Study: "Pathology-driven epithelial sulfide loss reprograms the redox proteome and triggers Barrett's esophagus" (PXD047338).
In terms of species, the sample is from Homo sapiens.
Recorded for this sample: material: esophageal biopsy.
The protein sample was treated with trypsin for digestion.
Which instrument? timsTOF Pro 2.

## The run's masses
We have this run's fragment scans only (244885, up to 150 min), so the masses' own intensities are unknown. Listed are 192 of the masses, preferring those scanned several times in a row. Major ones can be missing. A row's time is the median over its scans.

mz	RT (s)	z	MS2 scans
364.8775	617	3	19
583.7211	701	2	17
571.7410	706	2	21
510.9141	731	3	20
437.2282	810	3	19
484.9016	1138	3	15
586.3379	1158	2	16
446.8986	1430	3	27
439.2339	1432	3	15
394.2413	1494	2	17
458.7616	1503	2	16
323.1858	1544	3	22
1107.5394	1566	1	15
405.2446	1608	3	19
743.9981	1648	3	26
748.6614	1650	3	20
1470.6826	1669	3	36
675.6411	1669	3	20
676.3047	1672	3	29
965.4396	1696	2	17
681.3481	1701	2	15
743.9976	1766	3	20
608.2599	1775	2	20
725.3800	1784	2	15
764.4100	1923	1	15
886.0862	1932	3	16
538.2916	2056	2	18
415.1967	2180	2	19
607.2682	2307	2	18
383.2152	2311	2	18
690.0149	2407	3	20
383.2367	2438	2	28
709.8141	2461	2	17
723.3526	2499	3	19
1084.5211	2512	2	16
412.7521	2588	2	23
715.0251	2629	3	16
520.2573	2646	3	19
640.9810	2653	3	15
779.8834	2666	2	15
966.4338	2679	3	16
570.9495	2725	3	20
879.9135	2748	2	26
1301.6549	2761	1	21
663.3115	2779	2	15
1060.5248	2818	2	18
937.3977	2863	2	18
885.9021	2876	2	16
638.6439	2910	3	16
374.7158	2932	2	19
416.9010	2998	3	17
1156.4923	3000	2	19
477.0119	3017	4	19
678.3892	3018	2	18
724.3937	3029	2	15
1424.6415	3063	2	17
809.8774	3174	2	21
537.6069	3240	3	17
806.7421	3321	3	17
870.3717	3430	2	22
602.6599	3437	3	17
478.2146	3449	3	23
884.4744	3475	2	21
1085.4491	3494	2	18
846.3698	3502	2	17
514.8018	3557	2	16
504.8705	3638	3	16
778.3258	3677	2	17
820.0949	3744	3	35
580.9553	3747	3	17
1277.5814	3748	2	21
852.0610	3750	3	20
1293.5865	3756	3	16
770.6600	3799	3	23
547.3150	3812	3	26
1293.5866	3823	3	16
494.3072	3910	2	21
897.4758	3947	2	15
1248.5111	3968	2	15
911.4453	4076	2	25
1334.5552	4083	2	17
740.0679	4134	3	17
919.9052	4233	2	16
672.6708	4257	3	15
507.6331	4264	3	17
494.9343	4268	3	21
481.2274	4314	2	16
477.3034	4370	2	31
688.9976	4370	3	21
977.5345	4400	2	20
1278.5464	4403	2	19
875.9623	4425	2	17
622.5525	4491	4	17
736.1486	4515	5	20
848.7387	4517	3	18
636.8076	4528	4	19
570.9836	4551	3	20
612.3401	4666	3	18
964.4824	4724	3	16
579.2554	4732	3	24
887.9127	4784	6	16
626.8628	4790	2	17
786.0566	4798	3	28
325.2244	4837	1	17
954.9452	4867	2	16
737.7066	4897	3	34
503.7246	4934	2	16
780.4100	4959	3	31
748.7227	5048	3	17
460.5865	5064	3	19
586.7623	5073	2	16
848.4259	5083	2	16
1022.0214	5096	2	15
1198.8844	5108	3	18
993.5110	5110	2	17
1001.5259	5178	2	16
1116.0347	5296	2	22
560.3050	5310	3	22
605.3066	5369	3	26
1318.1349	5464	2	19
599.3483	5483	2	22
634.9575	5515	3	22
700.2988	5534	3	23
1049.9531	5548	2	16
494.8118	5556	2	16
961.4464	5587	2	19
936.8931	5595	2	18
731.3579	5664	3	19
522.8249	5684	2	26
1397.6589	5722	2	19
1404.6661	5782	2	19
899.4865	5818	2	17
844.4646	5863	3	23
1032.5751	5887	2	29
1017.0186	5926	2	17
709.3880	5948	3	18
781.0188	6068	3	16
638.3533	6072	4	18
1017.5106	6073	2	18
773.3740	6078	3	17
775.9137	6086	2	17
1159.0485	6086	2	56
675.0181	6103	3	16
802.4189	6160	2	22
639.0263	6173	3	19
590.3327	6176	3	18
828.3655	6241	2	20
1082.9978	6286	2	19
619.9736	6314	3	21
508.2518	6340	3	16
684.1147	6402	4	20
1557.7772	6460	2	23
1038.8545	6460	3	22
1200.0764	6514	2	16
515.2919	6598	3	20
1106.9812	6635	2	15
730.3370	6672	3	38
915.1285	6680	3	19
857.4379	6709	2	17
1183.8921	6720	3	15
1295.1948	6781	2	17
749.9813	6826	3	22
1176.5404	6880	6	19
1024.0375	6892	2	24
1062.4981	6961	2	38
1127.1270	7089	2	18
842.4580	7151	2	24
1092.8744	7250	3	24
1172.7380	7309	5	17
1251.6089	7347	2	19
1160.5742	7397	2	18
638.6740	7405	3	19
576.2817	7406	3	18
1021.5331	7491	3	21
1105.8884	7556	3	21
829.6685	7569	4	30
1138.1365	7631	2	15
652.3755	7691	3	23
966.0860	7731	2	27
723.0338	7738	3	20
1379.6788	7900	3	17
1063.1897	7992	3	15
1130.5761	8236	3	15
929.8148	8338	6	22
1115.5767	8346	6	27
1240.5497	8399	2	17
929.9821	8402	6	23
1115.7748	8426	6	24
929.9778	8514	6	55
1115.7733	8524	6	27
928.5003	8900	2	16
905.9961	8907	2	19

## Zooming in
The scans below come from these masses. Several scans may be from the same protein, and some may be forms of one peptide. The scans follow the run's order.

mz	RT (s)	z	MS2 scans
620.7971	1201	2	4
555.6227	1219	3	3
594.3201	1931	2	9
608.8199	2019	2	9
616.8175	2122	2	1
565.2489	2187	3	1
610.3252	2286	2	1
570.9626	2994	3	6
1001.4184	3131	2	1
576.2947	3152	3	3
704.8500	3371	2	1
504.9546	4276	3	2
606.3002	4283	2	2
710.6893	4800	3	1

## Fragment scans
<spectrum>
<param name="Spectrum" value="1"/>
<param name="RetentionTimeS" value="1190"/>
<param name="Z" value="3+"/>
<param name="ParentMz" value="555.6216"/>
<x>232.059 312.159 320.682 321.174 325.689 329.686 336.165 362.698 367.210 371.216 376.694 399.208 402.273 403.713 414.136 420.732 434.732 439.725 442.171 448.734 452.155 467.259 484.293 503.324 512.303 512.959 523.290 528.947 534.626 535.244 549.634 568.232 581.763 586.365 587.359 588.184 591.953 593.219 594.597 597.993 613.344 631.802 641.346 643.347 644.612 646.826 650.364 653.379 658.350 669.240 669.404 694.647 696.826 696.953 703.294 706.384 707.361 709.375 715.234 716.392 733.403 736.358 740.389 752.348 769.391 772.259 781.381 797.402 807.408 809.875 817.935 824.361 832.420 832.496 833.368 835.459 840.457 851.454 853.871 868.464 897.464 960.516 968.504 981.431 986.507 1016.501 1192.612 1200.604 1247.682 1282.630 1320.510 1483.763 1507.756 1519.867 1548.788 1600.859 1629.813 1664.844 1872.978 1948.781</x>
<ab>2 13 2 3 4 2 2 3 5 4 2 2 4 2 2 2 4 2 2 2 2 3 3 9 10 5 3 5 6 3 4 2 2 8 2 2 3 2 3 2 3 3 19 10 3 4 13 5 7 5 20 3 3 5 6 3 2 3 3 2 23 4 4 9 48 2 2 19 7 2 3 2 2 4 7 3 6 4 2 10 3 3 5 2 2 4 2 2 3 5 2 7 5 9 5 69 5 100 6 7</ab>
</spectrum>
Possible peptides:
1) QRVQEQVM(+15.99)M(+15.99)TVKR, confident, 99%
From: Plakophilin-1 (PKP1, Q13835)
Peak annotations:
b5^2: 321.17
y5^2: 325.69
b3-NH3: 367.21
b6-NH3^2: 376.69
y6^2: 399.21
b7^2: 434.73
y7-H2O^2: 439.73
y7^2: 448.73
y4: 503.32
b4: 512.30
b9^2: 581.76
y5-CH4SO: 586.37
a5: 613.34
b5: 641.35
y5: 650.36
y6-CH4SO: 733.40
b6: 769.39
y6: 797.40
b7-NH3: 851.45
b7: 868.46

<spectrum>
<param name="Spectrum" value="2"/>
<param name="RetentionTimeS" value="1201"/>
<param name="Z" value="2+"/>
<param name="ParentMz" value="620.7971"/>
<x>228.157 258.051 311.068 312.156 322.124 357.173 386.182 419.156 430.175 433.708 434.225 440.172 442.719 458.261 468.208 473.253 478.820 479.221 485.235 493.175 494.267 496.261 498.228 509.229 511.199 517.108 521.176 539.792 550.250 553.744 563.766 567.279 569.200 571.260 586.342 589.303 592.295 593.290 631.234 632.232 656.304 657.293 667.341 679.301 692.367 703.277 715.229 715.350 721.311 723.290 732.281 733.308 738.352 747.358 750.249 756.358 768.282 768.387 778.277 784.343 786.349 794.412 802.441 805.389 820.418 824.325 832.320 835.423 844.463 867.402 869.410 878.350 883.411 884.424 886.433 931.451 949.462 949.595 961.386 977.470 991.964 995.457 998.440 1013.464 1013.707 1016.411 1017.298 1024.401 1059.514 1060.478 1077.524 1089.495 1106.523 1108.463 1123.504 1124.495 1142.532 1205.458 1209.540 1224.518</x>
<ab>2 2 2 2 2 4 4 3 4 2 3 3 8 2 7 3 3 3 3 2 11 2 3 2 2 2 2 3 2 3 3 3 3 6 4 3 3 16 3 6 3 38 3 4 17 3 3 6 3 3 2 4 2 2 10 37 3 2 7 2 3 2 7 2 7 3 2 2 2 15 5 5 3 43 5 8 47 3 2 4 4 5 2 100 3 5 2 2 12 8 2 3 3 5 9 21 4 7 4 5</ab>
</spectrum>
Possible peptides:
1) VQEQVM(+31.99)M(+15.99)TVK, probable, 90%
From: Plakophilin-1 (PKP1, Q13835)
Peak annotations:
b3: 357.17
y7-H2O^2: 433.71
y7^2: 442.72
b4-NH3: 468.21
b4: 485.24
y4: 494.27
y8-H2O^2: 498.23
b5-NH3: 567.28
y9^2: 571.26
y5: 657.29
y6-CH4SO: 692.37
y6-H2O: 738.35
y6: 756.36
y7-CH4SO: 820.42
y7-NH3: 867.40
y7: 884.42
y8-CH4SO: 949.46
y8-H2O: 995.46
y8: 1013.46
y9-CH4SO: 1077.52
y9-H2O: 1123.50
y9-NH3: 1124.50

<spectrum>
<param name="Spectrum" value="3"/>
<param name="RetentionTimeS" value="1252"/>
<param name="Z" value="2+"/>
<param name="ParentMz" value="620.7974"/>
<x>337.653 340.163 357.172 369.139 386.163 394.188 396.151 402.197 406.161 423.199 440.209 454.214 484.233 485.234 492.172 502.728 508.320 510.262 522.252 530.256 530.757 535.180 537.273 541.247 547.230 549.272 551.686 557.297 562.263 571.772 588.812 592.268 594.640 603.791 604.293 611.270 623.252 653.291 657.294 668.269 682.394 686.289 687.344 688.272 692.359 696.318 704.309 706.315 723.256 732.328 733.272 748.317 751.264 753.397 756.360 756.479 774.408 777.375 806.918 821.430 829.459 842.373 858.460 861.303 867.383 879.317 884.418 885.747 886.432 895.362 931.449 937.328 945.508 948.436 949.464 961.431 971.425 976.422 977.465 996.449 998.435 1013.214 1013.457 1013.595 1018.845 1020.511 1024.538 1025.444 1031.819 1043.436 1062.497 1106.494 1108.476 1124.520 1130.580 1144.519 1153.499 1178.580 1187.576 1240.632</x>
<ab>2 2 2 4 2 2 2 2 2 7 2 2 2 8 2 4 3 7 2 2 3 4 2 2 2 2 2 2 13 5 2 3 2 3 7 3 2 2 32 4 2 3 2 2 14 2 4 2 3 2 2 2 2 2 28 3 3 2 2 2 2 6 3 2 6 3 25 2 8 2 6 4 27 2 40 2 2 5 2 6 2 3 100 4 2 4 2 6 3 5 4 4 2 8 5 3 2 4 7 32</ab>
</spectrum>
Same precursor as scan 2. A modification may sit on another residue here, which would move the fragments between the two sites. Shared peaks include that scan's b3, b4, y5, y6, y7 and y8.
Possible peptides:
1) VQEQVM(+15.99)M(+31.99)TVK, probable, 85%
From: Plakophilin-1 (PKP1, Q13835)
Peak annotations:
b3: 357.17
int. QEQ: 386.16
b4: 485.23
y4: 510.26
y9-H2O^2: 562.26
y5: 657.29
y6-CH4SO: 692.36
y6: 756.36
y7-NH3: 867.38
y7: 884.42
y8-CH4SO: 949.46
y8-NH3: 996.45
y8: 1013.46

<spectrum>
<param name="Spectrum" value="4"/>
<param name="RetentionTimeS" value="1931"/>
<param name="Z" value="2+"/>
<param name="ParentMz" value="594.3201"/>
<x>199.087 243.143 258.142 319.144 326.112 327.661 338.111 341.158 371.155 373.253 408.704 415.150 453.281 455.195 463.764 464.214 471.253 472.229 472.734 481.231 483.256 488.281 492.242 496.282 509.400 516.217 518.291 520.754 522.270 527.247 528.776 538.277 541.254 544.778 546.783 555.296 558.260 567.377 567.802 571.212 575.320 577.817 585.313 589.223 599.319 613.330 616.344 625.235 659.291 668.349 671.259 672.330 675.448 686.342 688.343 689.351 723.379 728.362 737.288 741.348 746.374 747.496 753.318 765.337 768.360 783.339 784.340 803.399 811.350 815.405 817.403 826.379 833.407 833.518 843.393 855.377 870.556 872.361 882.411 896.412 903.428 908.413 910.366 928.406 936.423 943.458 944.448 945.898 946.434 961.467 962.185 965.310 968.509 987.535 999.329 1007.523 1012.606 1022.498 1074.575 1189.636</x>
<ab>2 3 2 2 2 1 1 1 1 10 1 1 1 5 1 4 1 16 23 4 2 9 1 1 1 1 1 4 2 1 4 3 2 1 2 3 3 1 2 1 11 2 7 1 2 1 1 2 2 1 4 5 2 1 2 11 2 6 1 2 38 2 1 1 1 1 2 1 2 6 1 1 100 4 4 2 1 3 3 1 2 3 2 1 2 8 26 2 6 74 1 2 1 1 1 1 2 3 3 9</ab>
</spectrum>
Possible peptides:
1) LLQSGNSDVVR, confident, 99%
From: Plakophilin-1 (PKP1, Q13835)
Peak annotations:
y3: 373.25
y8-NH3^2: 408.70
y4-NH3: 471.25
y9-H2O^2: 472.23
y9-NH3^2: 472.73
y9^2: 481.23
y4: 488.28
y10-H2O^2: 528.78
y5: 575.32
prec-H2O^2: 585.31
b6: 613.33
y6-NH3: 672.33
y6: 689.35
y7-H2O: 728.36
y7: 746.37
b8: 815.41
y8: 833.41
y9-H2O: 943.46
y9-NH3: 944.45
y9: 961.47
y10: 1074.58

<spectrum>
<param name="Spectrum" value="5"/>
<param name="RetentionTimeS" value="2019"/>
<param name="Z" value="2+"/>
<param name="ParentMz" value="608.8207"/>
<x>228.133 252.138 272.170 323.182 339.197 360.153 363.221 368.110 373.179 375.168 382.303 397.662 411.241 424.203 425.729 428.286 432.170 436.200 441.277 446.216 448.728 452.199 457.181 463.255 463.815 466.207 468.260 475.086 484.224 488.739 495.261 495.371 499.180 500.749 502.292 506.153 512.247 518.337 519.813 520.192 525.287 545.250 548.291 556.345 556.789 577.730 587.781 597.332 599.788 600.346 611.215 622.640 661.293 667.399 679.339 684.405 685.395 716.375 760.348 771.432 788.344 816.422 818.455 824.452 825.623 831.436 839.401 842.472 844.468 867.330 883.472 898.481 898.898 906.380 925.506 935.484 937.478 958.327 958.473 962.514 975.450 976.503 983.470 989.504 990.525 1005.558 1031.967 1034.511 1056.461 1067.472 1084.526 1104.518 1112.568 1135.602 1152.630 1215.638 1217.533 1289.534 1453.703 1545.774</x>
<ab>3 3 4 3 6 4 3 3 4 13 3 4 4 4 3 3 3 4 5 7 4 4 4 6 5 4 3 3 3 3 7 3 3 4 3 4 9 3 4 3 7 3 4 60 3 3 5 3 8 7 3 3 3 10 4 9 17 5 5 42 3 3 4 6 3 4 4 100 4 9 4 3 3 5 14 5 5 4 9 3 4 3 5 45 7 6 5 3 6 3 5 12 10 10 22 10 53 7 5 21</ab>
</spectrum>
Possible peptides:
1) NLM(+15.99)ASQPQLAK, confident, 99%
From: Plakophilin-1 (PKP1, Q13835)
Peak annotations:
b2: 228.13
b3: 375.17
y4-H2O: 441.28
y9-CH4SO^2: 463.26
y9^2: 495.26
y5: 556.35
b6: 661.29
y6: 684.41
y7: 771.43
y8-H2O: 824.45
y8: 842.47
y9-CH4SO: 925.51
b9-CH4SO: 935.48
y9: 989.50

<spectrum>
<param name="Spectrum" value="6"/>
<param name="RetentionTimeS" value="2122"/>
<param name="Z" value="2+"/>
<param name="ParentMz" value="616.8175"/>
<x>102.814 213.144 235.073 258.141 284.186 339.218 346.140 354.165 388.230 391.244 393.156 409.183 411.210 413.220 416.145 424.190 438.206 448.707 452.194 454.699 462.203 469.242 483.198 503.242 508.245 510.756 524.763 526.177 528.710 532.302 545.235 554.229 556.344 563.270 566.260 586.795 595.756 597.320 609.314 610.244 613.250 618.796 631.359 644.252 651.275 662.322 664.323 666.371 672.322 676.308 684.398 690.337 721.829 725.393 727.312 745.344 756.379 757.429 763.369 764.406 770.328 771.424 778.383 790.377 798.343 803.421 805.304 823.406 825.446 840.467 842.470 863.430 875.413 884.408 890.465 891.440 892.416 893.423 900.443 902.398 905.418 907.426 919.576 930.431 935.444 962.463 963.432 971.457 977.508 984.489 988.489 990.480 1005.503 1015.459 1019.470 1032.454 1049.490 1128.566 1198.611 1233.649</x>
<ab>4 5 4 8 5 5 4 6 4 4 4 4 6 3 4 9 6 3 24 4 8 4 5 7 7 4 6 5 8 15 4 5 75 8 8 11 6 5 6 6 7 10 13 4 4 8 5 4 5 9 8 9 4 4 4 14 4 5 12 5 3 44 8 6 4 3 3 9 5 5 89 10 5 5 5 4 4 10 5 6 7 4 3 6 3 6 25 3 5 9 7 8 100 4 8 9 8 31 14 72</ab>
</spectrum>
Relative to scan 5, the neutral mass is about 15.99 Da heavier. The peaks in common include scan 5's y5, y6, y7 and y8. Moved by the same mass: scan 5's y9 to 1005.50.
Possible peptides:
1) NLM(+31.99)ASQPQLAK, probable, 90%
From: Plakophilin-1 (PKP1, Q13835)
Peak annotations:
y8-NH3^2: 413.22
b4: 462.20
y5: 556.34
y6: 684.40
y7: 771.42
y8-NH3: 825.45
y8: 842.47
b8-H2O: 884.41
b8: 902.40
y9-NH3: 988.49
y9: 1005.50

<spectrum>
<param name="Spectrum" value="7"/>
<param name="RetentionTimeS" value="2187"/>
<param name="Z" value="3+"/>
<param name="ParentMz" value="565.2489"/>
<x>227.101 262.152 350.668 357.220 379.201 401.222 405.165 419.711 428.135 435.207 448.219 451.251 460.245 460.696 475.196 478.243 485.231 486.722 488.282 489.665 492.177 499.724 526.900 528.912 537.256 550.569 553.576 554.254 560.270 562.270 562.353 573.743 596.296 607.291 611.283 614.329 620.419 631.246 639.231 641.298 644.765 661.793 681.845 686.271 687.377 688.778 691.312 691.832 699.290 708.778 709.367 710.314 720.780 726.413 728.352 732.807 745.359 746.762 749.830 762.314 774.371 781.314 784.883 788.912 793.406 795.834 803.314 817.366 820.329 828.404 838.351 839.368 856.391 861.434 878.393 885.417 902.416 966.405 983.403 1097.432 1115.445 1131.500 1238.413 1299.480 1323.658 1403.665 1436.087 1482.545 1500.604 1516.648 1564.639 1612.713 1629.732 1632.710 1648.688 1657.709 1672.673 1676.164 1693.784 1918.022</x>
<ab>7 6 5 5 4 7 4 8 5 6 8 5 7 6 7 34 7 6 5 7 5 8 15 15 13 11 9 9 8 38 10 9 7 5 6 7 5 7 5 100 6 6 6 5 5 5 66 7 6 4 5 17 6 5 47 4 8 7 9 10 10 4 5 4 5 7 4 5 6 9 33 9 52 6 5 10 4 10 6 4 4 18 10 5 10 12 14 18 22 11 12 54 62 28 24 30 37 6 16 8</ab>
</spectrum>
Possible peptides:
1) RFSSYSQM(+15.99)ENWSR, confident, 99%
From: Plakophilin-1 (PKP1, Q13835)
Peak annotations:
y2: 262.15
y7-NH3^2: 475.20
b4: 478.24
int. SQM(+15.99)E: 492.18
y4: 562.27
b5: 641.30
y5: 691.31
b6-H2O: 710.31
y6-H2O: 820.33
y6: 838.35
b7-NH3: 839.37
b7: 856.39
y7: 966.41
b9-NH3: 1115.45

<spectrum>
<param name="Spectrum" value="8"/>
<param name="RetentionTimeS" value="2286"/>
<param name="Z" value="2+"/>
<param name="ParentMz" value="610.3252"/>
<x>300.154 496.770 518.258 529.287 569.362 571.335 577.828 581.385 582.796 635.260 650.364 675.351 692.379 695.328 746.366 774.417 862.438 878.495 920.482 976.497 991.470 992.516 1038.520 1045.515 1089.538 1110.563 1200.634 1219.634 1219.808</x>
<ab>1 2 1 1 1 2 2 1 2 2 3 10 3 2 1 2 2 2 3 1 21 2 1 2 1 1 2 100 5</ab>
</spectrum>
Possible peptides:
1) LDAEVPTRYR, probable, 90%
From: Plakophilin-1 (PKP1, Q13835)
Peak annotations:
b3: 300.15
y5-NH3: 675.35
y5: 692.38
y6-NH3: 774.42
y7: 920.48
b9: 1045.52
y9-NH3: 1089.54

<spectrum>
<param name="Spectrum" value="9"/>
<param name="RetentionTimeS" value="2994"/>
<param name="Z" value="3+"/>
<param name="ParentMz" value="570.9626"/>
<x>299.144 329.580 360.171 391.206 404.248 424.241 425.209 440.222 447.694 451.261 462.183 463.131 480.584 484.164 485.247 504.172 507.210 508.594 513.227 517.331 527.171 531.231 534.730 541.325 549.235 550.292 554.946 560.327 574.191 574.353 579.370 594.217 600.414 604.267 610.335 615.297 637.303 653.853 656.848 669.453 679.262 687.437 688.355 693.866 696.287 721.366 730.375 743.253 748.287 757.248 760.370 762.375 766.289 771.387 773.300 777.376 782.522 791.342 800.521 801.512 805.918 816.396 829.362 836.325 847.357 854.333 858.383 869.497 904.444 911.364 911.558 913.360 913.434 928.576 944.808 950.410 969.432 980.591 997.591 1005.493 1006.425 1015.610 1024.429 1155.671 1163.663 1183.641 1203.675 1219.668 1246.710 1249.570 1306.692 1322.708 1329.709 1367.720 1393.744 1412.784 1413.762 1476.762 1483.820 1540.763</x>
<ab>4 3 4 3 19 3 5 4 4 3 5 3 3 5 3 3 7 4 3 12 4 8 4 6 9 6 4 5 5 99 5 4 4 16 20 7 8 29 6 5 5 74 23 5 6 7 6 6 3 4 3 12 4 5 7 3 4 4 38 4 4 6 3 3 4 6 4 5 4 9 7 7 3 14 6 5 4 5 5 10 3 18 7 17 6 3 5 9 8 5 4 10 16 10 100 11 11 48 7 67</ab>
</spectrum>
Possible peptides:
1) GLM(+15.99)SSGM(+15.99)SQLIGLKEK, confident, 99%
From: Plakophilin-1 (PKP1, Q13835)
Peak annotations:
y3: 404.25
y4: 517.33
b6: 549.24
y5: 574.35
y11^2: 610.34
y12^2: 653.85
y6: 687.44
y13-H2O^2: 688.36
y14-NH3^2: 762.38
y7: 800.52
b9-CH4SO: 847.36
b9: 911.36
y8-NH3: 911.56
y8: 928.58
y9-H2O: 997.59
b10-H2O: 1006.43
y9: 1015.61
b10: 1024.43
y11-CH4SO: 1155.67
y11: 1219.67
y12: 1306.69
y13: 1393.74
y14-CH4SO: 1476.76
y14: 1540.76

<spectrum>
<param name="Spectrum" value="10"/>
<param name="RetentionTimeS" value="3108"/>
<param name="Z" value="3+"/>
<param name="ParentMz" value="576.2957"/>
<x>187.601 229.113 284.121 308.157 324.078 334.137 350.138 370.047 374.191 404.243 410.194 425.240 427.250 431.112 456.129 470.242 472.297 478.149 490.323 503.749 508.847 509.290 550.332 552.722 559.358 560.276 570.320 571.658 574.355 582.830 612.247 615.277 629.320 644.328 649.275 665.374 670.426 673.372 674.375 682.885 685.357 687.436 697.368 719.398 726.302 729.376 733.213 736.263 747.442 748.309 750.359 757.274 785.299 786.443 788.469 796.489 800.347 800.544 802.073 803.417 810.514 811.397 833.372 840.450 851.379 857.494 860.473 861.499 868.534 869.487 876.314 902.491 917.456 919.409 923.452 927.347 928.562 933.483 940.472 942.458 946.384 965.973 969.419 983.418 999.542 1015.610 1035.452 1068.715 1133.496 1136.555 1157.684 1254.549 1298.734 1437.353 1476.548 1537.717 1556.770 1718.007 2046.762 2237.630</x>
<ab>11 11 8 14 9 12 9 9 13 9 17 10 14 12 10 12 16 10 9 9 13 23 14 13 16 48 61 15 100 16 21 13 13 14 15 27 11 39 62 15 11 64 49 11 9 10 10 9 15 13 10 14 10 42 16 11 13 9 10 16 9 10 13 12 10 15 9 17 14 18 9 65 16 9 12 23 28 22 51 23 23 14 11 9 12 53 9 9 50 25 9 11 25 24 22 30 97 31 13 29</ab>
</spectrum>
Possible peptides:
1) GLM(+31.99)SSGM(+15.99)SQLIGLKEK, possible, 40%
From: Plakophilin-1 (PKP1, Q13835), if the peptide is right
Peak annotations:
b3: 334.14
y3: 404.24
y5: 574.36
y6: 687.44
y13^2: 697.37
b9: 927.35
y8: 928.56
y9: 1015.61
y14: 1556.77

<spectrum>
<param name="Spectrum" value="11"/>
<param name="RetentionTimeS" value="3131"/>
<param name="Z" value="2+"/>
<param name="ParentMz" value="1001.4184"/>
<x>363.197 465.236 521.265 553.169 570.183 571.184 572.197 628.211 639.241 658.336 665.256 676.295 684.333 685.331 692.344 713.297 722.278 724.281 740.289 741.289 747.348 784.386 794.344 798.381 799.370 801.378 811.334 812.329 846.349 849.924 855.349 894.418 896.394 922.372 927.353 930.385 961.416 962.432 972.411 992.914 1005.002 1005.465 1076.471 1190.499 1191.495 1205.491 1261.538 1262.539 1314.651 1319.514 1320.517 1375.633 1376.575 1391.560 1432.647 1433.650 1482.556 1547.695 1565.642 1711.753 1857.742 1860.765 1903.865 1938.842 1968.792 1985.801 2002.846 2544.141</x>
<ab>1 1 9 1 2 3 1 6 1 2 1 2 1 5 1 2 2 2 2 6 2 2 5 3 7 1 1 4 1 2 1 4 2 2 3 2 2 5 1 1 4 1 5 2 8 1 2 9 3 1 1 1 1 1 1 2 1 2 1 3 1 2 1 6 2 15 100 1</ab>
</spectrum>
Possible peptides:
1) GSM(+15.99)YDGLADNYN(+0.98)YGTTSR, probable, 85%
From: Plakophilin-1 (PKP1, Q13835)
Peak annotations:
y3: 363.20
y5: 521.27
b5: 570.18
b7-CH4SO: 676.30
y6: 684.33
b7-H2O: 722.28
b7: 740.29
y7: 799.37
b8: 811.33
y8: 962.43
prec-NH3^2: 992.91
y9: 1076.47
y10: 1191.50
y11: 1262.54
y12: 1375.63
y13: 1432.65
y16: 1857.74

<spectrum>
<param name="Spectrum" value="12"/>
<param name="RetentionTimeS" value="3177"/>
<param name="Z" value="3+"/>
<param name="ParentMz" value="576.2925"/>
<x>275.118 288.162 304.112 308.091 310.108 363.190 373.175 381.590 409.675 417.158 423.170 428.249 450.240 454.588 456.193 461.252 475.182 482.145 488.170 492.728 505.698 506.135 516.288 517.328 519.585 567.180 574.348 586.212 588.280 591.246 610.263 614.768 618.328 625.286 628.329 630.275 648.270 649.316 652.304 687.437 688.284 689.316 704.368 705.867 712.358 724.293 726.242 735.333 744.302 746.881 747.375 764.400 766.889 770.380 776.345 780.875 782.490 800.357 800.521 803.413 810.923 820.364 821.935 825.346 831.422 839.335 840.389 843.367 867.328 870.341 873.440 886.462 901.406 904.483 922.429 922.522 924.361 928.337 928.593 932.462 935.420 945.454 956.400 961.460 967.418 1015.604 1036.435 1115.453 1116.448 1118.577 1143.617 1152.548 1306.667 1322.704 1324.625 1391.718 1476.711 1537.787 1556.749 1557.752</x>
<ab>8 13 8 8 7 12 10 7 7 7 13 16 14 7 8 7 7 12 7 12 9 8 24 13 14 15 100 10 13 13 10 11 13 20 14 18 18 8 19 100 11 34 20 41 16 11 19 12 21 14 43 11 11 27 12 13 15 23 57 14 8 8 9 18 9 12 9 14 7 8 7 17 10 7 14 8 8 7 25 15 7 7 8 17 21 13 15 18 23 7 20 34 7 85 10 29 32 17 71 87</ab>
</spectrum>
Compared with scan 9, the neutral mass is about 15.99 Da heavier. Shared peaks include that scan's y4, y5, y6, y7, y8 and y9. Moved by the same mass, divided by the ion's charge: that scan's y11^2 to 618.33, y12 to 1322.70, y14 to 1556.75.
Possible peptides:
1) GLM(+15.99)SSGM(+31.99)SQLIGLKEK, probable, 90%
From: Plakophilin-1 (PKP1, Q13835)
Peak annotations:
int. GLKE: 428.25
y4: 517.33
y14^3: 519.59
y5: 574.35
y11^2: 618.33
y6: 687.44
y14-NH3^2: 770.38
y7-H2O: 782.49
y7: 800.52
y8: 928.59
y9: 1015.60
y12: 1322.70
y13-H2O: 1391.72
y14: 1556.75
y14 M+1: 1557.75

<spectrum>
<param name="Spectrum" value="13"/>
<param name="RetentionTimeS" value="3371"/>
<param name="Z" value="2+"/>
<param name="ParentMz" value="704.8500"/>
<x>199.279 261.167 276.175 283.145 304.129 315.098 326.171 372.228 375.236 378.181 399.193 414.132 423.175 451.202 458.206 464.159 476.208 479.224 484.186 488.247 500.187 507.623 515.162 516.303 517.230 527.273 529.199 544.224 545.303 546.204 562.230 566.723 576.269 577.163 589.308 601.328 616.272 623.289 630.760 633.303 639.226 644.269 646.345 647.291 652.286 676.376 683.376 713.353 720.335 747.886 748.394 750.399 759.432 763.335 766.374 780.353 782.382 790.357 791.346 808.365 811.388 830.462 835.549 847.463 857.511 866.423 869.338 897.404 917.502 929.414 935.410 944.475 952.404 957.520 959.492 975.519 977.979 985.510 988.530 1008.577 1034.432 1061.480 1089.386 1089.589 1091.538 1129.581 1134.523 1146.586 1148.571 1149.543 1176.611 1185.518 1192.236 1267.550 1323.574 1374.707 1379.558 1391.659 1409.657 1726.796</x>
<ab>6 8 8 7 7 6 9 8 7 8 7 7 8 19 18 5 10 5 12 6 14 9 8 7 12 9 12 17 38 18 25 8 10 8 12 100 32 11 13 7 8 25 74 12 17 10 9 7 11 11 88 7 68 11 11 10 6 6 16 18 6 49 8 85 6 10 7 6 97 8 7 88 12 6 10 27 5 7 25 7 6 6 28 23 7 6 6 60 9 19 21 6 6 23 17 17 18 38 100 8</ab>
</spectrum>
Possible peptides:
1) VM(+31.99)GNQVFPEVTR, probable, 85%
From: Plakophilin-1 (PKP1, Q13835)
Peak annotations:
int. PEV: 326.17
y3: 375.24
b5-H2O: 544.22
b5: 562.23
y5: 601.33
b6-NH3: 644.27
y6: 748.39
b7-H2O: 790.36
b7-NH3: 791.35
b7: 808.37
y7: 847.46
y8-H2O: 957.52
y8: 975.52
y10: 1146.59

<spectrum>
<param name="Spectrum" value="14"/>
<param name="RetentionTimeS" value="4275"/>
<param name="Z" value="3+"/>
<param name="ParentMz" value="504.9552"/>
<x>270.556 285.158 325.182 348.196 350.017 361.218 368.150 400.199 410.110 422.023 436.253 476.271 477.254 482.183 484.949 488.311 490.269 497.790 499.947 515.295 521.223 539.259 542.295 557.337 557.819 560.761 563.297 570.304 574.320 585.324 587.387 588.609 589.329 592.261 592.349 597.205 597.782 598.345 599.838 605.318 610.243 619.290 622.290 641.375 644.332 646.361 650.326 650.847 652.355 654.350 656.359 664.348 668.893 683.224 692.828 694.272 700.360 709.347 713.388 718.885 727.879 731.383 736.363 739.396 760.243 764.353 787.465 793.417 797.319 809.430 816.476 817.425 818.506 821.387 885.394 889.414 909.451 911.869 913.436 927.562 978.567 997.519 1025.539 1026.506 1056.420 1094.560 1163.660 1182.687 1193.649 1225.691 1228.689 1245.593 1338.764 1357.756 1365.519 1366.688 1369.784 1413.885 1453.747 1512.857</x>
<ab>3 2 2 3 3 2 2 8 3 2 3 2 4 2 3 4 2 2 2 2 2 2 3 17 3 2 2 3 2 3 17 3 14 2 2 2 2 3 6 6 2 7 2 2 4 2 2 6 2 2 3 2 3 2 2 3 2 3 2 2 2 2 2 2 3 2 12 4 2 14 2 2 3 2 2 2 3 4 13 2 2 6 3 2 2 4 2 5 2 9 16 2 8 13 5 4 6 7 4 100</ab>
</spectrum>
Possible peptides:
1) RQN(+0.98)GIREAVSLLR, probable, 95%
From: Plakophilin-1 (PKP1, Q13835)
Peak annotations:
b3: 400.20
y4: 488.31
y10^2: 557.34
b5: 570.30
y5: 587.39
y7: 787.47
b8-NH3: 909.45
b9: 1025.54
b10-H2O: 1094.56
y11: 1228.69
b12: 1338.76
prec: 1512.86

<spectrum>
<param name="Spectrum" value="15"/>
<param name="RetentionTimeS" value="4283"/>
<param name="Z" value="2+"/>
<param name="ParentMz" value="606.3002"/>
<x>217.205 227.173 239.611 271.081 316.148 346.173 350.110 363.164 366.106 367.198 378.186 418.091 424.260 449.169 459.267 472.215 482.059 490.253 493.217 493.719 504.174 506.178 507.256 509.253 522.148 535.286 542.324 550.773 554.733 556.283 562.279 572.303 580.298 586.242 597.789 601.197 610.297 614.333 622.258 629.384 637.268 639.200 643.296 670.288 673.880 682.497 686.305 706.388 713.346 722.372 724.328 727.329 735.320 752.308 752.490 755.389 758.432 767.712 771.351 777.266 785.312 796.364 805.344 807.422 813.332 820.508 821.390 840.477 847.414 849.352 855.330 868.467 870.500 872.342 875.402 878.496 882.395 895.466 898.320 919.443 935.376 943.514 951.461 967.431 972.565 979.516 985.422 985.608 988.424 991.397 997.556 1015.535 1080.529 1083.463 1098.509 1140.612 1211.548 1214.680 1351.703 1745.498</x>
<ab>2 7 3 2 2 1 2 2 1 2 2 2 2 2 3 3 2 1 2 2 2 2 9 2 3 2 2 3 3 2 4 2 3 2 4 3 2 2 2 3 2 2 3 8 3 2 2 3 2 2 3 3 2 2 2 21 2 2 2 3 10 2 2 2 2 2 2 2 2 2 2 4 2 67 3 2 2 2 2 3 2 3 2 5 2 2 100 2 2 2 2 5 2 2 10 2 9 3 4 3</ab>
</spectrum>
Possible peptides:
1) LLLSDM(+31.99)WSSK, probable, 90%
From: Plakophilin-1 (PKP1, Q13835)
Peak annotations:
b2: 227.17
int. LSD: 316.15
y8^2: 493.22
y4: 507.26
b5: 542.32
prec-NH3^2: 597.79
y5: 670.29
y6: 785.31
y7-NH3: 855.33
y7: 872.34
y8-H2O: 967.43
y8: 985.42
y9: 1098.51

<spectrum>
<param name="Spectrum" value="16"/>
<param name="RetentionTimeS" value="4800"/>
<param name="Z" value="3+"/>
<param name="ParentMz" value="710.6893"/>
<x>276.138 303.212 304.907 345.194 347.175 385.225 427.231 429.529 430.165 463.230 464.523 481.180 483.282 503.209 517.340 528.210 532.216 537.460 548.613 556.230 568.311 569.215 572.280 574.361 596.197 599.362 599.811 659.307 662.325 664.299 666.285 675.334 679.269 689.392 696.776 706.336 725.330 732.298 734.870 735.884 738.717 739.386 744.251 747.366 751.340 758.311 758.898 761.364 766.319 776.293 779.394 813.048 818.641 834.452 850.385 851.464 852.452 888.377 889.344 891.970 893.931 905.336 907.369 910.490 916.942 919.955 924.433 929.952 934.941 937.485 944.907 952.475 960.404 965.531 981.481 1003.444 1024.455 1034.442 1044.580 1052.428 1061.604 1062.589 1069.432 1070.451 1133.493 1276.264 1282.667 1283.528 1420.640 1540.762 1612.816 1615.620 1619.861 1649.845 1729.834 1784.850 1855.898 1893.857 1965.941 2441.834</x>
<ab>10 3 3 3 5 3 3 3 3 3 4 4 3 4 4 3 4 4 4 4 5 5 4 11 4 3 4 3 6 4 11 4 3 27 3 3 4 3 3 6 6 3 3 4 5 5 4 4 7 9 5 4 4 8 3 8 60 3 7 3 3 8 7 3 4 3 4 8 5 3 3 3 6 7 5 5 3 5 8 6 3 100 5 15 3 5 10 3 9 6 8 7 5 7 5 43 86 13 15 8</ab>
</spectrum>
Possible peptides:
1) FQAGNGSWGYPIYN(+0.98)GTLKR, confident, 99%
From: Plakophilin-1 (PKP1, Q13835)
Peak annotations:
b2: 276.14
y2: 303.21
y6^2: 345.19
b3: 347.18
y8^2: 483.28
y4: 517.34
y5: 574.36
y6: 689.39
y12^2: 734.87
y7-H2O: 834.45
y7: 852.45
b9-NH3: 888.38
y8: 965.53
y9-H2O: 1044.58
y9: 1062.59
y11: 1282.67
y14: 1612.82
y18-NH3: 1965.94

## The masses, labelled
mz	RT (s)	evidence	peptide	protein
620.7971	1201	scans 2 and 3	VQEQVM(+31.99)M(+15.99)TVK	PKP1
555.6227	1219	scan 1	QRVQEQVM(+15.99)M(+15.99)TVKR	PKP1
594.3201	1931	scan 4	LLQSGNSDVVR	PKP1
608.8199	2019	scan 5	NLM(+15.99)ASQPQLAK	PKP1
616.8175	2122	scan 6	NLM(+31.99)ASQPQLAK	PKP1
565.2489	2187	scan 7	RFSSYSQM(+15.99)ENWSR	PKP1
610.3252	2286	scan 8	LDAEVPTRYR	PKP1
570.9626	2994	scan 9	GLM(+15.99)SSGM(+15.99)SQLIGLKEK	PKP1
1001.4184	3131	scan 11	GSM(+15.99)YDGLADNYN(+0.98)YGTTSR	PKP1
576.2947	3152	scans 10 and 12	GLM(+15.99)SSGM(+31.99)SQLIGLKEK	PKP1
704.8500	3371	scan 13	VM(+31.99)GNQVFPEVTR	PKP1
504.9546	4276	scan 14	RQN(+0.98)GIREAVSLLR	PKP1
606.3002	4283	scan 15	LLLSDM(+31.99)WSSK	PKP1
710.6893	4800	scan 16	FQAGNGSWGYPIYN(+0.98)GTLKR	PKP1

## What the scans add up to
- Scans 1, 2, 3, 4, 5, 6, 7, 8, 9, 11, 12, 13, 14, 15 and 16: 12 peptides of Plakophilin-1 (PKP1, Q13835). These scans cover residues 39-51, 68-85, 92-110, 116-128, 327-339, 486-495, 580-595, 603-613, 631-642, 667-677 and 706-715 of its 747 residues. Scan 10 may belong here too.